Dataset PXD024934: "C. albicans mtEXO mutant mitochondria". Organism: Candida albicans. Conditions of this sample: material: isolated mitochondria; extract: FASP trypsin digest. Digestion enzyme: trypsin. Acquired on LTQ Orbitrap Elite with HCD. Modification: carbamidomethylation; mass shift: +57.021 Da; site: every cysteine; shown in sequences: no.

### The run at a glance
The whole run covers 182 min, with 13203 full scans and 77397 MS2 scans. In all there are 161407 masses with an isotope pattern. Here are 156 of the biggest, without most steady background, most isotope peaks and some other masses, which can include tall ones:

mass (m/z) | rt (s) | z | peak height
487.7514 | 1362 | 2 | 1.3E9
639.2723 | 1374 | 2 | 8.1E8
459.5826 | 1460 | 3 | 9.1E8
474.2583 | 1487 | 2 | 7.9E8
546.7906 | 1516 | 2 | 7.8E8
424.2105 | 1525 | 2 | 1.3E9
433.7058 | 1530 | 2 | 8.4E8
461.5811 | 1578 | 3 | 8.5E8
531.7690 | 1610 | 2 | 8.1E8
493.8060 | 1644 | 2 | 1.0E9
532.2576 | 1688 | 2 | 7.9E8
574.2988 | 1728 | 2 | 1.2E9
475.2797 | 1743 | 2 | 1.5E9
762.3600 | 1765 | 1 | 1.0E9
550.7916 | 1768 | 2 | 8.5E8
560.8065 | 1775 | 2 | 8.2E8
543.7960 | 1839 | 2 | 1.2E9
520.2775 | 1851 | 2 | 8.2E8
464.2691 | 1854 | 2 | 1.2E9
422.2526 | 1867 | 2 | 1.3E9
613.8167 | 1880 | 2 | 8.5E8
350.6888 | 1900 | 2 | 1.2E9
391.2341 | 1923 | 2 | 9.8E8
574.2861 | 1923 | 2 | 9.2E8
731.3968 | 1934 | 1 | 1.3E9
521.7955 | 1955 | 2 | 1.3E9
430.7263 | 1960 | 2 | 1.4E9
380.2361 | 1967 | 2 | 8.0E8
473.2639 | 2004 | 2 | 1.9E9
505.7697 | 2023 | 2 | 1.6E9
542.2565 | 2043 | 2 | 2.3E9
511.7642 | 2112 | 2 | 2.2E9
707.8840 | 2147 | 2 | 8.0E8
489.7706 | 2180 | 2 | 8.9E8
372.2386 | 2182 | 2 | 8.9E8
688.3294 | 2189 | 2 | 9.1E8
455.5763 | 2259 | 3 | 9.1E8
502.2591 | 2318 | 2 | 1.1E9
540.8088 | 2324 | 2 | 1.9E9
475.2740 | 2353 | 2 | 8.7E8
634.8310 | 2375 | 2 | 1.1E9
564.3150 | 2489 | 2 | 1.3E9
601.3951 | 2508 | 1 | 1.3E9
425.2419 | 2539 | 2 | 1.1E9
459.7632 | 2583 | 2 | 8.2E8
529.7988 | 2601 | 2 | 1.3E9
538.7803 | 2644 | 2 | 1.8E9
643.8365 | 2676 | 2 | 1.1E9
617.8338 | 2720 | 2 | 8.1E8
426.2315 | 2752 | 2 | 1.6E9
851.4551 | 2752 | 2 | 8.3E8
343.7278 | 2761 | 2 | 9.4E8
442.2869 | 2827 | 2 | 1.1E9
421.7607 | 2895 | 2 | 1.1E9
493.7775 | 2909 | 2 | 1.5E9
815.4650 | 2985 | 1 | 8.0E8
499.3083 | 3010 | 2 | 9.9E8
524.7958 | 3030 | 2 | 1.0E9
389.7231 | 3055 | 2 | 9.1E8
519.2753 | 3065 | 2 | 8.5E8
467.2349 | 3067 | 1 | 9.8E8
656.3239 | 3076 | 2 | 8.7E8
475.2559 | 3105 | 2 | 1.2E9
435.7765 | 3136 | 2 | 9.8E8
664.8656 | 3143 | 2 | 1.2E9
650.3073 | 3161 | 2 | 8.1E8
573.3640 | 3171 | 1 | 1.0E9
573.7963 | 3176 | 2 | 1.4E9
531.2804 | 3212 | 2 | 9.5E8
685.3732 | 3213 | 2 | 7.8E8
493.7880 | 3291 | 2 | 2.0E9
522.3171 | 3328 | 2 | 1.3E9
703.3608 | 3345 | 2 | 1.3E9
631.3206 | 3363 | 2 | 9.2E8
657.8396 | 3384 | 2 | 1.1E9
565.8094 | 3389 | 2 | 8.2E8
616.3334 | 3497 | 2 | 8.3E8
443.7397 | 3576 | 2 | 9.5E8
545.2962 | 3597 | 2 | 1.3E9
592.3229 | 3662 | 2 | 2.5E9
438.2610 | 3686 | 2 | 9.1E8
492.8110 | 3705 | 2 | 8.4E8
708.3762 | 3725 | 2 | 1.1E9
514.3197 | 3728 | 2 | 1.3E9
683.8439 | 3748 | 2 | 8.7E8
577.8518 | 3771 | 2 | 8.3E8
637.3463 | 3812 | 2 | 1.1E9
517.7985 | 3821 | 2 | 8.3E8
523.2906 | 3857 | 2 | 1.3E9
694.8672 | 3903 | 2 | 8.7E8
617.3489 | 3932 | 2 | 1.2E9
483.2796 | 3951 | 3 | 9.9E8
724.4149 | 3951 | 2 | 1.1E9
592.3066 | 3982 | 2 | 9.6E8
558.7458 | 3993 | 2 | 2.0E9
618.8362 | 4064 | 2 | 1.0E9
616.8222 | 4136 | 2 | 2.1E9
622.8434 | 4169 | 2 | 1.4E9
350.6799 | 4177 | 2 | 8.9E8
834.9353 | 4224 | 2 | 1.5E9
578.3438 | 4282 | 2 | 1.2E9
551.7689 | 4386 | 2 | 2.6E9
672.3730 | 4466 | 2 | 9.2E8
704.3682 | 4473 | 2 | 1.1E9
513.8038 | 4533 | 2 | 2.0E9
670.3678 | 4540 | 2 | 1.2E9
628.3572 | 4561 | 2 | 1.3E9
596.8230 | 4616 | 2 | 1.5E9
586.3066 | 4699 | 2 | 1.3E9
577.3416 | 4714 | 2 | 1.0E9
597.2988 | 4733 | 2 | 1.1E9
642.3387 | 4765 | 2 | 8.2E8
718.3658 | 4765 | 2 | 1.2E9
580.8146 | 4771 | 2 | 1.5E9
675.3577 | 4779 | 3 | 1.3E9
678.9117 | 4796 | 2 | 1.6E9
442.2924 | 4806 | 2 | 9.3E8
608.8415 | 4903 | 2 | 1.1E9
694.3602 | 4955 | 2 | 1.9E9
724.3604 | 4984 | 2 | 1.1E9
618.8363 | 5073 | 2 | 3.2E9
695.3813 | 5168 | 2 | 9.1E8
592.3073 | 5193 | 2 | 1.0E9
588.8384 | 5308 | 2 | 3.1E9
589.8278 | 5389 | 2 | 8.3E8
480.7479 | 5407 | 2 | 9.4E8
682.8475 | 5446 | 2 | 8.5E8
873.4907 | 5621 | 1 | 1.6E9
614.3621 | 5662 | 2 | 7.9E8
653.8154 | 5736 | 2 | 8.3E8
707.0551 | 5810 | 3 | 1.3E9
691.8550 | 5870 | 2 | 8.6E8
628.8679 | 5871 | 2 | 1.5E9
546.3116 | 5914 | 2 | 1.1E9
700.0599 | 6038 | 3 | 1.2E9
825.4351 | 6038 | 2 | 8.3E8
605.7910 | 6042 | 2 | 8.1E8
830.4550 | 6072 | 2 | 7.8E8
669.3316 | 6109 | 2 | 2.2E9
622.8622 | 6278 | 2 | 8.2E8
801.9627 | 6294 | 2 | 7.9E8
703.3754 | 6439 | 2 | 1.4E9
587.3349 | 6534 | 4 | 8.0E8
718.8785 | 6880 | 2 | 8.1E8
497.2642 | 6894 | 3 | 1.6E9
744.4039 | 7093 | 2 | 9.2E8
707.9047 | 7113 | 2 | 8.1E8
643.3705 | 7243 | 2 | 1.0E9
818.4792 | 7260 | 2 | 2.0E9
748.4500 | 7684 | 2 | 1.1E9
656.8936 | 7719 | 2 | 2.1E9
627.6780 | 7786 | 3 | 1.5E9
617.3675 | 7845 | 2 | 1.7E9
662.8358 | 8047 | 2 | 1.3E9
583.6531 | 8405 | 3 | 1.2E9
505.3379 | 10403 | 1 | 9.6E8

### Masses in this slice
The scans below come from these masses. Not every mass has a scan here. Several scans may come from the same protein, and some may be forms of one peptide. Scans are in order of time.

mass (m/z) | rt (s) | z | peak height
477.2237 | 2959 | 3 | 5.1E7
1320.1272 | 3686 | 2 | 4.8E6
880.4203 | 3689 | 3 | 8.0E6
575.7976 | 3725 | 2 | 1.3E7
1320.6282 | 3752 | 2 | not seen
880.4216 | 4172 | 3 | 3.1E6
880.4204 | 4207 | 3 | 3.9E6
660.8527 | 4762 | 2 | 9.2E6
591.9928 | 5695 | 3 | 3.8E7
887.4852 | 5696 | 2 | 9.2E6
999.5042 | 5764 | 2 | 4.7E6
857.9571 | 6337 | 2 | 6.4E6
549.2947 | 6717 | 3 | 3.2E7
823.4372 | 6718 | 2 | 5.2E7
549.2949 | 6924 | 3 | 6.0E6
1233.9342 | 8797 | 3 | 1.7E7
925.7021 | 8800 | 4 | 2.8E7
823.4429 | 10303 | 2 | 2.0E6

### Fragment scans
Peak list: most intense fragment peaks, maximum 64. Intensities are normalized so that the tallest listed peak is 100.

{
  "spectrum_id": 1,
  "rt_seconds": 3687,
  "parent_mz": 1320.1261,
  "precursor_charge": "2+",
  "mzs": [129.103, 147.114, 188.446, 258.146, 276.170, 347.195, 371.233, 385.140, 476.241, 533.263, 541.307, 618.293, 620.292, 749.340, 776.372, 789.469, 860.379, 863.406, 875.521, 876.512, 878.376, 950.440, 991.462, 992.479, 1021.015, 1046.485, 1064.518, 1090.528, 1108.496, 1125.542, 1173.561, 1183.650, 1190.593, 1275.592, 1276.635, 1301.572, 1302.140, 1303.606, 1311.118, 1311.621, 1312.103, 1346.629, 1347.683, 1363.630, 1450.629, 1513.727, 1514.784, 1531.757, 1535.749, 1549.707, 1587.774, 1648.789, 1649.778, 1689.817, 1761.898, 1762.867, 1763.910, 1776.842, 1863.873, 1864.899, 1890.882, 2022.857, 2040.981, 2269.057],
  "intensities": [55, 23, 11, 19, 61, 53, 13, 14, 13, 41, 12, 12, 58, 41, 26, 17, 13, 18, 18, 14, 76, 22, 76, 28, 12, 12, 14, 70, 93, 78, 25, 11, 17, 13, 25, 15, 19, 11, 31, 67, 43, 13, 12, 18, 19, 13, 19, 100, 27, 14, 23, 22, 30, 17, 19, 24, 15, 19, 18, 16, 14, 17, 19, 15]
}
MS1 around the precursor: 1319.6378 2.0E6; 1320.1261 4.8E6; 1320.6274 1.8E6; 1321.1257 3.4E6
Assigned peaks: y1-H2O = 129.103 | y1 = 147.114 | y2-H2O = 258.146 | y3 = 347.195 | b3 = 371.233 | y4 = 476.241 | y5 = 533.263 | b5 = 618.293 | y6 = 620.292 | y7 = 749.340 | b7 = 776.372 | y8-H2O = 860.379 | b8 = 863.406 | y8 = 878.376 | b9 = 950.440 | y9 = 991.462 | y10 = 1090.528 | b11 = 1108.496 | b24-H2O(2+) = 1173.561 | y12 = 1276.635 | precursor-H2O(2+) = 1311.118 | precursor-NH3(2+) = 1311.621 | y13 = 1347.683 | b14 = 1363.630 | b15 = 1450.629 | y15-H2O = 1513.727 | y15 = 1531.757 | b16 = 1549.707 | b17 = 1648.789 | b17 iso1 = 1649.778 | y17 = 1689.817 | b18 = 1761.898 | y18 = 1776.842 | y19 = 1863.873 | b19 = 1890.882 | y23 = 2269.057
Peptide call: KIESCGTSSGTPSASVVIEESGEAEK
Probability: 99%
Source protein: Peptidyl-prolyl cis-trans isomerase (CPR3, Q5ALM6)

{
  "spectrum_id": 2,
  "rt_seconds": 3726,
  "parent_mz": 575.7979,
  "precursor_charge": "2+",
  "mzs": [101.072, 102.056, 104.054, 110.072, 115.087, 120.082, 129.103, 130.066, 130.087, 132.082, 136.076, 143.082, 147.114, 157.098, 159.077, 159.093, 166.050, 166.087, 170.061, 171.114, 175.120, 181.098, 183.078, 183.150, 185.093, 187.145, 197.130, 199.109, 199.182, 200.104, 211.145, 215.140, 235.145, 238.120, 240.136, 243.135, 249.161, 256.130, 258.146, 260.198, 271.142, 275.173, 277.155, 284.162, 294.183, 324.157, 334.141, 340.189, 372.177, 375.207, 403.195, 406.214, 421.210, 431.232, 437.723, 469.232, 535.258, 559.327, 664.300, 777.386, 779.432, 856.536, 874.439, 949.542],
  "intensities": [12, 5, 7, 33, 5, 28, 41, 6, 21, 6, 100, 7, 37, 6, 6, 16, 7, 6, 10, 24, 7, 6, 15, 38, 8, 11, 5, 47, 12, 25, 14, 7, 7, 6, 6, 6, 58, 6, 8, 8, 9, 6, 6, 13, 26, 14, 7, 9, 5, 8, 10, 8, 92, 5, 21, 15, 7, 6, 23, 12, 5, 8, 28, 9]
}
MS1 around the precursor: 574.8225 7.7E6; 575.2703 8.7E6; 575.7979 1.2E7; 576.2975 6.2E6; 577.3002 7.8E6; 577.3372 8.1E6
Assigned peaks: Imm-Q = 101.072 | Imm-E = 102.056 | Imm-M = 104.054 | y1-H2O = 129.103 | y1-NH3 = 130.087 | Imm-Y = 136.076 | y1 = 147.114 | a2 = 249.161 | y2-NH3 = 258.146 | y2 = 275.173 | b2 = 277.155 | internal PIE = 340.189 | internal IEE = 372.177 | y3 = 406.214 | y7(2+) = 437.723 | internal PIEE = 469.232 | y4 = 535.258 | y5 = 664.300 | y6 = 777.386 | y7 = 874.439
Peptide call: YIPIEEMQK
Probability: 99%
Source protein: Arc1p (ARC1, A0A1D8PSC8)

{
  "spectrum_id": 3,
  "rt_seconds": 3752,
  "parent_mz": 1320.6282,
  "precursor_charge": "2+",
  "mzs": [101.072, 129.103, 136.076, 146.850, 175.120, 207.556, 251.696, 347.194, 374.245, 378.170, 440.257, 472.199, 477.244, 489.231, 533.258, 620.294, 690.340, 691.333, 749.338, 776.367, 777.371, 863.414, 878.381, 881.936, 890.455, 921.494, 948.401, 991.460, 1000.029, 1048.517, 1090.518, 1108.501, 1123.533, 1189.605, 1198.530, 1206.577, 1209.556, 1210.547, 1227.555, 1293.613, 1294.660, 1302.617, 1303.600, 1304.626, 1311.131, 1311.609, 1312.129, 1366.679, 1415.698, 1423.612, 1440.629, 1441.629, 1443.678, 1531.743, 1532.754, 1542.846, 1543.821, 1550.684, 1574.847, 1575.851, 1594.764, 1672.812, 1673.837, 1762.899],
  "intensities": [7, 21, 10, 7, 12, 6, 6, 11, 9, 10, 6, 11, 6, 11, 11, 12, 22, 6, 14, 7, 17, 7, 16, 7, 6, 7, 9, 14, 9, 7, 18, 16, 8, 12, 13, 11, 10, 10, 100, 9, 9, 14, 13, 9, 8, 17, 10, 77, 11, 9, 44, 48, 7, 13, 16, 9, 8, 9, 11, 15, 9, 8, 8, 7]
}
Assigned peaks: y1-H2O = 129.103 | y3 = 347.194 | b4-H2O = 440.257 | y5 = 533.258 | y6 = 620.294 | y7 = 749.338 | b7 = 776.367 | b7 iso1 = 777.371 | y8 = 878.381 | y9 = 991.460 | y10 = 1090.518 | b11 = 1108.501 | y11 = 1189.605 | precursor-H2O(2+) = 1311.131 | precursor-NH3(2+) = 1311.609 | y15 = 1531.743 | y15 iso1 = 1532.754 | y17-NH3 = 1672.812
Peptide call: KIESCGTSSGTPSASVVIEESGEAEK picked at isotope +1
Probability: 90%
Source protein: Peptidyl-prolyl cis-trans isomerase (CPR3, Q5ALM6)

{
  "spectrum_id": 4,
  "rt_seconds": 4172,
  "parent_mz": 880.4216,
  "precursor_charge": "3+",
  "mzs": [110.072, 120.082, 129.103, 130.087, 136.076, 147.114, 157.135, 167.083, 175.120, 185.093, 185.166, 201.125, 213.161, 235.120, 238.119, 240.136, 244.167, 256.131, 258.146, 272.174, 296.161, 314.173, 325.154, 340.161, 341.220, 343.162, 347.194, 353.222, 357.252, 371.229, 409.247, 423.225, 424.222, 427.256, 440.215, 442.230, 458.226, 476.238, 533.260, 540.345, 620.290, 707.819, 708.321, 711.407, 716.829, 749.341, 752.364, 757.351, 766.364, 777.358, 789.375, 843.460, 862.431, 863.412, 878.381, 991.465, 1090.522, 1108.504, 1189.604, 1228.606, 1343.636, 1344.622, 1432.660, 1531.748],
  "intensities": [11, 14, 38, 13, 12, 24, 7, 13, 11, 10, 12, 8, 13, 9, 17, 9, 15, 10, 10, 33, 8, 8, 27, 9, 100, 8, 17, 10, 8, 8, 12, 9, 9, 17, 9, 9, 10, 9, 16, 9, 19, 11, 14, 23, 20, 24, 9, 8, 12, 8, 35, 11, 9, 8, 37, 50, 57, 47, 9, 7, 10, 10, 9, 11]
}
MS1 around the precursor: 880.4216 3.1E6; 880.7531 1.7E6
Same neutral mass as scan 1, in a different charge state, but 8 min later. Recurring here: scan 1's y4, y5, y6, y7, y8, y9, y10 and y15.
Assigned peaks: y1-H2O = 129.103 | y1-NH3 = 130.087 | y1 = 147.114 | internal GTP-H2O = 238.119 | internal GTP = 256.131 | y2-H2O = 258.146 | internal SGTP = 343.162 | y3 = 347.194 | b3-H2O = 353.222 | b3 = 371.229 | internal PSASV = 442.230 | y4-H2O = 458.226 | y4 = 476.238 | y5 = 533.260 | y6 = 620.290 | b15-H2O(2+) = 716.829 | y7 = 749.341 | b16-H2O(2+) = 766.364 | b8 = 863.412 | y8 = 878.381 | y9 = 991.465 | y10 = 1090.522 | b11 = 1108.504 | y11 = 1189.604 | b15-H2O = 1432.660 | y15 = 1531.748
Peptide call: KIESCGTSSGTPSASVVIEESGEAEK
Probability: 90%
Source protein: Peptidyl-prolyl cis-trans isomerase (CPR3, Q5ALM6)

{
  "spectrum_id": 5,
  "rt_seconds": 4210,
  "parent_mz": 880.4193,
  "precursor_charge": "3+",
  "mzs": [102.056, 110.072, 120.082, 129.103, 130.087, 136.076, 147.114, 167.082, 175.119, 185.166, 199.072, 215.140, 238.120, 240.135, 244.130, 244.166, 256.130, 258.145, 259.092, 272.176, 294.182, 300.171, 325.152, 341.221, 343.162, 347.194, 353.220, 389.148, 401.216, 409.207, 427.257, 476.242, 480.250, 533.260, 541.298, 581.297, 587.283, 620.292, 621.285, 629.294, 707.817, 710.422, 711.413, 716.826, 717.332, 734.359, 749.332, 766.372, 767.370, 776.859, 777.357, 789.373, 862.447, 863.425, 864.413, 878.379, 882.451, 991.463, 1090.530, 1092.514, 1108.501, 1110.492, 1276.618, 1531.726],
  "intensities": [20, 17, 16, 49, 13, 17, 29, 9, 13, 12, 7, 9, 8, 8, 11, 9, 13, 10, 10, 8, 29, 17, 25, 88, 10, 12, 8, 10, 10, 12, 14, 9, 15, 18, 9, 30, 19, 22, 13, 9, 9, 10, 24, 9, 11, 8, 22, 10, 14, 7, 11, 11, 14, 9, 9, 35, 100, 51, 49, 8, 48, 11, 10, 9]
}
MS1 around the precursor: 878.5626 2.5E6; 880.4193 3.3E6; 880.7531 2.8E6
The same neutral mass as scan 1, at another charge, but 9 min later. Recurring here: scan 1's y4, y5, y6, y7, y8, y9, y10 and y12.
Assigned peaks: Imm-E = 102.056 | y1-H2O = 129.103 | y1-NH3 = 130.087 | y1 = 147.114 | internal GTP-H2O = 238.120 | internal GTP = 256.130 | y2-H2O = 258.145 | internal SGTP = 343.162 | y3 = 347.194 | b3-H2O = 353.220 | y4 = 476.242 | y5 = 533.260 | internal PSASVV = 541.298 | y6 = 620.292 | b15-H2O(2+) = 716.826 | b15-H2O(2+) iso1 = 717.332 | y7 = 749.332 | y15(2+) = 766.372 | y8 = 878.379 | y9 = 991.463 | y10 = 1090.530 | b11 = 1108.501 | y12 = 1276.618
Peptide call: KIESCGTSSGTPSASVVIEESGEAEK
Probability: 90%
Source protein: Peptidyl-prolyl cis-trans isomerase (CPR3, Q5ALM6)

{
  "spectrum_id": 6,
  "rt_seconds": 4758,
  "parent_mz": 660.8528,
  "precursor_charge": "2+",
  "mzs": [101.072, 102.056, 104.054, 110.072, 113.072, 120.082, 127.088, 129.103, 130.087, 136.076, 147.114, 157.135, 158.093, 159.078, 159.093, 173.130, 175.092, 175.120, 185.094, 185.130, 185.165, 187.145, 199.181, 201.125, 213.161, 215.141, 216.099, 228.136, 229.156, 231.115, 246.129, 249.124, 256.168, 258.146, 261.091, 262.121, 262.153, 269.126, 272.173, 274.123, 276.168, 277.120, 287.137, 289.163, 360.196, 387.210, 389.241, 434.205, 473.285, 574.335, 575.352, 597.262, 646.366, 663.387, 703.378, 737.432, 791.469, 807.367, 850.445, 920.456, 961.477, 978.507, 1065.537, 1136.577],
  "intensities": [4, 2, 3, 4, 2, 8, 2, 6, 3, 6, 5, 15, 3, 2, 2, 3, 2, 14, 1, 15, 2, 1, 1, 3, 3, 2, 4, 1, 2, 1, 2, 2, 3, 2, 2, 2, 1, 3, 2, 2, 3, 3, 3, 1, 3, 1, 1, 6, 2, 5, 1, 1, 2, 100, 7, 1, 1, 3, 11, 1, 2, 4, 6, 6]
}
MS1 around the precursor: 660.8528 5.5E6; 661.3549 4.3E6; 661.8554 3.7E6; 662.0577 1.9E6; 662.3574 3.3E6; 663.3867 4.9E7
Assigned peaks: Imm-Q = 101.072 | Imm-E = 102.056 | Imm-F = 120.082 | a2 = 157.135 | y1-NH3 = 158.093 | y1 = 175.120 | b2 = 185.130 | b3 = 256.168 | internal ASQ-H2O = 269.126 | internal ASQ = 287.137 | y2 = 289.163 | internal ASQF = 434.205 | y4 = 473.285 | y5 = 574.335 | y6 = 703.378 | y7 = 850.445 | y8-NH3 = 961.477 | y8 = 978.507 | y9 = 1065.537 | y10 = 1136.577
Peptide call: ALASQFETLANR
Probability: 99%
Source protein: Arc1p (ARC1, A0A1D8PSC8)

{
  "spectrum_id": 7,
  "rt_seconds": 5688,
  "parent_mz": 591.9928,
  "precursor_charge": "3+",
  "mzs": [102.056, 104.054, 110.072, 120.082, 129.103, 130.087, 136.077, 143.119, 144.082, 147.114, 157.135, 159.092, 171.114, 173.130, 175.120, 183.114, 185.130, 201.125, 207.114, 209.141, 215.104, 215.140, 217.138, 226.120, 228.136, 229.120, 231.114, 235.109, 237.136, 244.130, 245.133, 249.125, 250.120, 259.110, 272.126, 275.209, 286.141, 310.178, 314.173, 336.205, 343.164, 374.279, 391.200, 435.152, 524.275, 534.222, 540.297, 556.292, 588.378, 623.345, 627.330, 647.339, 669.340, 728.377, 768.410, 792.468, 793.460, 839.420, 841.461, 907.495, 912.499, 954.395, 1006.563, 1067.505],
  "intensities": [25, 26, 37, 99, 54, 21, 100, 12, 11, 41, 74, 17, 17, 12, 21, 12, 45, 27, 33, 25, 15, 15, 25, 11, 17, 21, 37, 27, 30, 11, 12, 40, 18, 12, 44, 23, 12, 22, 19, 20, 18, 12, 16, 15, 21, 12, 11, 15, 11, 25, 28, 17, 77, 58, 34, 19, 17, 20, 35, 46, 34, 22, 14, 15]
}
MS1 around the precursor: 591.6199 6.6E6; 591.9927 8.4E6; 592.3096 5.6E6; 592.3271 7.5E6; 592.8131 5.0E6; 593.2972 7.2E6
Assigned peaks: Imm-E = 102.056 | Imm-H = 110.072 | Imm-F = 120.082 | y1-H2O = 129.103 | y1-NH3 = 130.087 | y1 = 147.114 | a2 = 209.141 | b2 = 237.136 | y2 = 275.209 | internal GEV = 286.141 | internal VVD = 314.173 | b3 = 336.205 | y3 = 374.279 | internal DGFD = 435.152 | b5 = 540.297 | y5 = 588.378 | b6 = 669.340 | b7 = 768.410 | y7 = 792.468 | y8 = 907.495 | y9 = 1006.563
Peptide call: HVVFGEVVDGFDVVKK
Probability: 99%
Source protein: Peptidyl-prolyl cis-trans isomerase (CPR3, Q5ALM6)
Another precursor seems to contribute: GDVALTAAYFR, charge 2, m/z 592.31; its peaks: y1 = 175.120 | b3 = 272.126 | b4 = 343.164 | y4 = 556.292 | y5 = 627.330 | y6 = 728.377 | y7 = 841.461 | y8 = 912.499

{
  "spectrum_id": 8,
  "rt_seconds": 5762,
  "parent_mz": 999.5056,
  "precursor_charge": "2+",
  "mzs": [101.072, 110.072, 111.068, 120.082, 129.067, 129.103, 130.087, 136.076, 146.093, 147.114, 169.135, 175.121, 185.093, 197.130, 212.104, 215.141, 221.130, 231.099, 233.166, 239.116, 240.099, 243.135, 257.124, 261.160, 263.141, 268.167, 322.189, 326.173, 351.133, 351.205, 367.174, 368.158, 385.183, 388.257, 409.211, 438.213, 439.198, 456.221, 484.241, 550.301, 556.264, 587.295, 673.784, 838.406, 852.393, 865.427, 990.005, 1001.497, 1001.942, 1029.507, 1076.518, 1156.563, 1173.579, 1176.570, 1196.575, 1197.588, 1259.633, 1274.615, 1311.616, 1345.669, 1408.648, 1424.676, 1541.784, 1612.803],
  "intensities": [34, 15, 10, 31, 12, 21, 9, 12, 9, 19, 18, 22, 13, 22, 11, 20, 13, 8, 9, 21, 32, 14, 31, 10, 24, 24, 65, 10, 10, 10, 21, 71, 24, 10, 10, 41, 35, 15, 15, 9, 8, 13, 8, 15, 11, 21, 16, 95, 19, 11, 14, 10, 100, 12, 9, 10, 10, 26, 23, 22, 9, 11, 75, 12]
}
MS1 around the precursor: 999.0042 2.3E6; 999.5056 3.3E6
Assigned peaks: a1 = 101.072 | Imm-F = 120.082 | internal PV-CO = 169.135 | y1 = 175.121 | internal PS = 185.093 | internal PV = 197.130 | internal PN = 212.104 | b2-H2O = 239.116 | b2-NH3 = 240.099 | b2 = 257.124 | internal APV = 268.167 | y2 = 322.189 | b3-H2O = 367.174 | b3-NH3 = 368.158 | b3 = 385.183 | b4-H2O = 438.213 | b4-NH3 = 439.198 | b4 = 456.221 | y4 = 550.301 | y10(2+) = 587.295 | y7 = 865.427 | precursor-H2O(2+) = 990.005 | b10-NH3 = 1001.497 | y9 = 1076.518 | y10-NH3 = 1156.563 | y10 = 1173.579 | y11 = 1274.615 | y12 = 1345.669 | y14 = 1541.784 | y15 = 1612.803
Peptide call: QQQAPVATPPNPSMIDFR picked at isotope +1
Probability: 99%
Source protein: Arc1p (ARC1, A0A1D8PSC8)

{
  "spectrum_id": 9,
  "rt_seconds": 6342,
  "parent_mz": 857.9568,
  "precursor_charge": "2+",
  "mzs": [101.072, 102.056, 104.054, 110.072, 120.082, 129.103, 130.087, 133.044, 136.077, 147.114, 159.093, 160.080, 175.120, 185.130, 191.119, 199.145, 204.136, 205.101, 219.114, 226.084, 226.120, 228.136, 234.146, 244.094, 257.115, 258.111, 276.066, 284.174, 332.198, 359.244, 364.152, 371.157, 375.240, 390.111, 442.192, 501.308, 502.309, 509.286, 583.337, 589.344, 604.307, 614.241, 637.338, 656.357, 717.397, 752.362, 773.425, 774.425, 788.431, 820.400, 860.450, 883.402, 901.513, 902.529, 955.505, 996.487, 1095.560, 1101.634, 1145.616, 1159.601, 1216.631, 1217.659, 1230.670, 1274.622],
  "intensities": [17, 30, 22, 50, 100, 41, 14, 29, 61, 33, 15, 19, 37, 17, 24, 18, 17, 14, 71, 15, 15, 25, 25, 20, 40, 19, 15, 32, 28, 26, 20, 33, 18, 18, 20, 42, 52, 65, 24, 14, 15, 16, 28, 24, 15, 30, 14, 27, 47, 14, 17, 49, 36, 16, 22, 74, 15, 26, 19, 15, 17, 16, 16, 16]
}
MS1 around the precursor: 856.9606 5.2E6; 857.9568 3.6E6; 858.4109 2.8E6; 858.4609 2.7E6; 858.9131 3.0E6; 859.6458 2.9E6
Assigned peaks: Imm-Q = 101.072 | Imm-E = 102.056 | y1 = 175.120 | b2 = 228.136 | y3 = 375.240 | y5 = 604.307 | y6 = 717.397 | y7 = 788.431 | y8 = 901.513 | y10 = 1101.634 | y11 = 1230.670
Peptide call: LNEQESLIALNDSLR
Probability: 90%
Source protein: Arc1p (ARC1, A0A1D8PSC8)
Another precursor seems to contribute: ETCDNVLMDYDALR, charge 2, m/z 857.87; its peaks: y3 = 359.244 | y5 = 637.338 | y6 = 752.362 | y7 = 883.402 | y8 = 996.487 | y9 = 1095.560

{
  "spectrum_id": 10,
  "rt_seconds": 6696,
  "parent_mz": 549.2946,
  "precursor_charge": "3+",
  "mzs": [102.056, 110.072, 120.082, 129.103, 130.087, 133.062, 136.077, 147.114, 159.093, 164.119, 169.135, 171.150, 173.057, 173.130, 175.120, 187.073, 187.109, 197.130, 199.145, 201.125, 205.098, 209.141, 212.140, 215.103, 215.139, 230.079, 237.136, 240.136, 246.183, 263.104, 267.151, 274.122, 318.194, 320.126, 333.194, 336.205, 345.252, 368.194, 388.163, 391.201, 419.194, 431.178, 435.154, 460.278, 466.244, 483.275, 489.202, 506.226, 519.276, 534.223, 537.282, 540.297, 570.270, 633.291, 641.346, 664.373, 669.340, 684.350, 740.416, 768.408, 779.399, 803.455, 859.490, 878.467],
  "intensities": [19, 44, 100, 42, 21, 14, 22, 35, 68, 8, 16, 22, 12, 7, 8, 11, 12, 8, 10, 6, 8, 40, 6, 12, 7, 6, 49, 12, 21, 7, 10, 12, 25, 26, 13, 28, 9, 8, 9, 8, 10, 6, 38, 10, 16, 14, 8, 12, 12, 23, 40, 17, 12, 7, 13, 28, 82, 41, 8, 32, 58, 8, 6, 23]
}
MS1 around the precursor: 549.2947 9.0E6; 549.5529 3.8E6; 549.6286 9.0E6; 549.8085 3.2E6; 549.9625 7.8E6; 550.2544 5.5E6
Relative to scan 7, this peptide measures about 128.09 Da lighter. Shared peaks include scan 7's b2, b3, b5, b6, b7 and y1. Moved by the same mass: that scan's y3 to 246.183 (y2 here), y5 to 460.278 (y4 here), y7 to 664.373 (y6 here), y8 to 779.399 (y7 here), y9 to 878.467 (y8 here).
Assigned peaks: Imm-E = 102.056 | Imm-H = 110.072 | Imm-F = 120.082 | y1-H2O = 129.103 | y1-NH3 = 130.087 | y1 = 147.114 | internal VV-CO = 171.150 | internal DG = 173.057 | y3(2+) = 173.130 | internal GE = 187.073 | internal VD-CO = 187.109 | internal VV = 199.145 | internal FG = 205.098 | a2 = 209.141 | internal VD = 215.103 | b2 = 237.136 | y2 = 246.183 | internal FD = 263.104 | b3-H2O = 318.194 | internal DGF = 320.126 | b3 = 336.205 | y3 = 345.252 | internal VDGF = 419.194 | internal DGFD = 435.154 | y4 = 460.278 | b4 = 483.275 | b5 = 540.297 | a6 = 641.346 | y6 = 664.373 | b6 = 669.340 | a7 = 740.416 | b7 = 768.408 | y7 = 779.399 | y8 = 878.467
Peptide call: HVVFGEVVDGFDVVK
Probability: 99%
Source protein: Peptidyl-prolyl cis-trans isomerase (CPR3, Q5ALM6)
Another precursor seems to contribute: GGDWFASFGR, charge 2, m/z 550.25; its peaks: y1 = 175.120 | b3 = 230.079 | y4 = 466.244 | y5 = 537.282 | y6 = 684.350

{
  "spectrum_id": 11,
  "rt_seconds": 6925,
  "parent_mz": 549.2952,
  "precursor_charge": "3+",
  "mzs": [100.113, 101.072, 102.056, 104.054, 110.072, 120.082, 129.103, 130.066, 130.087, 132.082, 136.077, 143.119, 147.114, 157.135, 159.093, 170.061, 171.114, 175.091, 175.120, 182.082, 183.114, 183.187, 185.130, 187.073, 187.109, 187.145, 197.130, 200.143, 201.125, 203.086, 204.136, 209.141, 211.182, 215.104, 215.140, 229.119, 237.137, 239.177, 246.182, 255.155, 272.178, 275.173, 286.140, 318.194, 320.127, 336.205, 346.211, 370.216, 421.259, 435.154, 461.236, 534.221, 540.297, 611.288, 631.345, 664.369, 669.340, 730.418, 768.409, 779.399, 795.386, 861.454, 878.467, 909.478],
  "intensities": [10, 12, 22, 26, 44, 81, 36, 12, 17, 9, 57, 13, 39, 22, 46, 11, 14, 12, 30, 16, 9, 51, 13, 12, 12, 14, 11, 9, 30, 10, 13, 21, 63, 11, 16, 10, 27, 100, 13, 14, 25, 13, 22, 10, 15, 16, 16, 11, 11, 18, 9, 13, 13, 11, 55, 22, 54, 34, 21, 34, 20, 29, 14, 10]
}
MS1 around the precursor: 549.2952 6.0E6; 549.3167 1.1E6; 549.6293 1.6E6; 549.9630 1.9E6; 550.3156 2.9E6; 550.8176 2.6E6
The same precursor as scan 10, but 4 min later. Recurring here: scan 10's b5, b6, b7, y1, y2, y6, y7 and y8.
Assigned peaks: Imm-E = 102.056 | Imm-H = 110.072 | Imm-F = 120.082 | y1-H2O = 129.103 | y1-NH3 = 130.087 | y1 = 147.114 | a2 = 209.141 | b2 = 237.137 | y2 = 246.182 | internal GEV = 286.140 | b3-H2O = 318.194 | internal DGF = 320.127 | b3 = 336.205 | internal DGFD = 435.154 | b5 = 540.297 | y6 = 664.369 | b6 = 669.340 | b7 = 768.409 | y7 = 779.399 | y8 = 878.467
Peptide call: HVVFGEVVDGFDVVK
Probability: 99%
Source protein: Peptidyl-prolyl cis-trans isomerase (CPR3, Q5ALM6)

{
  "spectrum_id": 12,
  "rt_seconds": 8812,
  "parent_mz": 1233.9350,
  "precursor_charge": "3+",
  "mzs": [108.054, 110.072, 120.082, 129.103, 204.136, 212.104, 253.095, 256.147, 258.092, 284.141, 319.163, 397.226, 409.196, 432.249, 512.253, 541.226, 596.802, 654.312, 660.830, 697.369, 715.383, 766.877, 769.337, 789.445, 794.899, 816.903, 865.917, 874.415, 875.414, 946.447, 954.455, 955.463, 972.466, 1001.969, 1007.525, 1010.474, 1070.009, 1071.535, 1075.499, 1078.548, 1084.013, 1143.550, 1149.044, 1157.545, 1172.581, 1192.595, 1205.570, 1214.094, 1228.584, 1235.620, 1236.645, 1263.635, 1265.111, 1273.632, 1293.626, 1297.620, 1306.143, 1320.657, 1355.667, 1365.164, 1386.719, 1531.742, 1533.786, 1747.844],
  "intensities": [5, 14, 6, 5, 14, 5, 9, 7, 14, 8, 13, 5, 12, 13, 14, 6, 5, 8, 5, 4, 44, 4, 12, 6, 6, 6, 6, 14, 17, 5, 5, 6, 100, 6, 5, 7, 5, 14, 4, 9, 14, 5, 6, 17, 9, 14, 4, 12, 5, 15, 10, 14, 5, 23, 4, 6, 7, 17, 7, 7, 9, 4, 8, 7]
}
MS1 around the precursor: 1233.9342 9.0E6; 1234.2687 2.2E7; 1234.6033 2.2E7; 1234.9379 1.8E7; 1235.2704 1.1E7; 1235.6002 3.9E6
Assigned peaks: Imm-H = 110.072 | Imm-F = 120.082 | y1-H2O = 129.103 | y2 = 204.136 | internal PN = 212.104 | b2 = 253.095 | internal PW-CO = 256.147 | internal PC = 258.092 | internal PW = 284.141 | y3 = 319.163 | internal PWL = 397.226 | b3 = 409.196 | y4 = 432.249 | internal PWLD = 512.253 | internal PCPW = 541.226 | b11(2+) = 596.802 | internal PCPWL = 654.312 | b13(2+) = 660.830 | y6-H2O = 697.369 | y6 = 715.383 | internal PCPWLD = 769.337 | b7 = 789.445 | b16(2+) = 816.903 | b17(2+) = 874.415 | y7 = 875.414 | b19(2+) = 946.447 | y8-H2O = 954.455 | y8-H2O iso1 = 955.463 | y8 = 972.466 | b20-NH3(2+) = 1001.969 | b9 = 1007.525 | b20(2+) = 1010.474 | y9 = 1071.535 | b21-NH3(2+) = 1075.499 | b10 = 1078.548 | b21(2+) = 1084.013 | b22(2+) = 1157.545 | y10 = 1172.581 | b11 = 1192.595 | b23-NH3(2+) = 1205.570 | b23(2+) = 1214.094 | b12 = 1263.635 | y11 = 1273.632 | b13 = 1320.657 | b26-H2O(2+) = 1355.667 | y12 = 1386.719 | b15 = 1531.742 | y13 = 1533.786 | b17 = 1747.844
Peptide call: HDRPGLLSMANAGPNTN(deam)GSQFFITTVPCPWLDGK
Probability: 95%
Source protein: Peptidyl-prolyl cis-trans isomerase (CPR3, Q5ALM6)

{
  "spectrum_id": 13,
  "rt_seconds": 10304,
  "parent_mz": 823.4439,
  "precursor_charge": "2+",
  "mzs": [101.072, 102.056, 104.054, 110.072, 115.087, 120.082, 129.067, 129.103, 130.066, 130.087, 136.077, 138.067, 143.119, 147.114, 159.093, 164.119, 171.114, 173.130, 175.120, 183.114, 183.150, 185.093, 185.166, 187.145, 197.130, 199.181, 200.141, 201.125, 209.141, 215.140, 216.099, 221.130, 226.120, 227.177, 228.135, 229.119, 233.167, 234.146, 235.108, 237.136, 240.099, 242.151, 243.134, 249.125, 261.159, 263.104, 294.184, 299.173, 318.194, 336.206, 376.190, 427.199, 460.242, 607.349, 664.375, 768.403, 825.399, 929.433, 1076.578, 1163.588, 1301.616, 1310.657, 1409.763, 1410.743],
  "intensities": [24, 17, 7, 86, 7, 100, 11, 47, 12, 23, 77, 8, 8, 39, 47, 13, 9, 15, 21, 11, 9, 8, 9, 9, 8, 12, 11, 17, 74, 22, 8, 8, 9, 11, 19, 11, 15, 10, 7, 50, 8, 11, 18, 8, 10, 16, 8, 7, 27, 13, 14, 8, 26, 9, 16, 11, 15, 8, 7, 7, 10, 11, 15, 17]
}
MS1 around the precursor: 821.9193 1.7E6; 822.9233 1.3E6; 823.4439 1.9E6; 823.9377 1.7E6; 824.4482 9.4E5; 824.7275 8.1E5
Same neutral mass as scan 11, at another charge, but 56 min later. Shared peaks include scan 11's b2, b3, b7, y1 and y6.
Assigned peaks: Imm-E = 102.056 | Imm-H = 110.072 | Imm-F = 120.082 | y1-H2O = 129.103 | y1-NH3 = 130.087 | y1 = 147.114 | a2 = 209.141 | b2 = 237.136 | b3-H2O = 318.194 | b3 = 336.206 | y5 = 607.349 | y6 = 664.375 | b7 = 768.403 | y11 = 1163.588 | b12 = 1301.616 | y12 = 1310.657 | y13 = 1409.763
Peptide call: HVVFGEVVDGFDVVK
Probability: 90%
Source protein: Peptidyl-prolyl cis-trans isomerase (CPR3, Q5ALM6)

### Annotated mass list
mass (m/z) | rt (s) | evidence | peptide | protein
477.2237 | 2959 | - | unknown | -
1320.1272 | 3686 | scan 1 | KIESCGTSSGTPSASVVIEESGEAEK | CPR3
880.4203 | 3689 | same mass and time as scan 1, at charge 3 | KIESCGTSSGTPSASVVIEESGEAEK | CPR3
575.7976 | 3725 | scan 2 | YIPIEEMQK | ARC1
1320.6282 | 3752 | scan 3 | KIESCGTSSGTPSASVVIEESGEAEK picked at isotope +1 | CPR3
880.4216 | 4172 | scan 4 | KIESCGTSSGTPSASVVIEESGEAEK | CPR3
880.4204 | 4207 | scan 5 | KIESCGTSSGTPSASVVIEESGEAEK | CPR3
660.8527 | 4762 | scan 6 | ALASQFETLANR | ARC1
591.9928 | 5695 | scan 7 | HVVFGEVVDGFDVVKK | CPR3
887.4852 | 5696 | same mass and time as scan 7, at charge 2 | HVVFGEVVDGFDVVKK | CPR3
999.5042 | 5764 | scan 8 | QQQAPVATPPNPSMIDFR picked at isotope +1 | ARC1
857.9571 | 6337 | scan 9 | LNEQESLIALNDSLR | ARC1
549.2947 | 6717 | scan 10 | HVVFGEVVDGFDVVK | CPR3
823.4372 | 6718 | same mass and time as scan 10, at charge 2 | HVVFGEVVDGFDVVK | CPR3
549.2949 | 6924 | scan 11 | HVVFGEVVDGFDVVK | CPR3
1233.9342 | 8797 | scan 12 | HDRPGLLSMANAGPNTN(deam)GSQFFITTVPCPWLDGK | CPR3
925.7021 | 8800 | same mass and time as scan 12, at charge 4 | HDRPGLLSMANAGPNTN(deam)GSQFFITTVPCPWLDGK | CPR3
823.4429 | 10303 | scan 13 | HVVFGEVVDGFDVVK | CPR3

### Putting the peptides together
- Scans 1, 3, 4, 5, 7, 10, 11, 12 and 13: 4 peptides of Peptidyl-prolyl cis-trans isomerase (CPR3, Q5ALM6). These scans cover residues 117-191 of its 191 residues.
- Scans 2, 6, 8 and 9: 4 peptides of Arc1p (ARC1, A0A1D8PSC8). These scans cover residues 33-59, 192-209 and 248-256 of its 369 residues.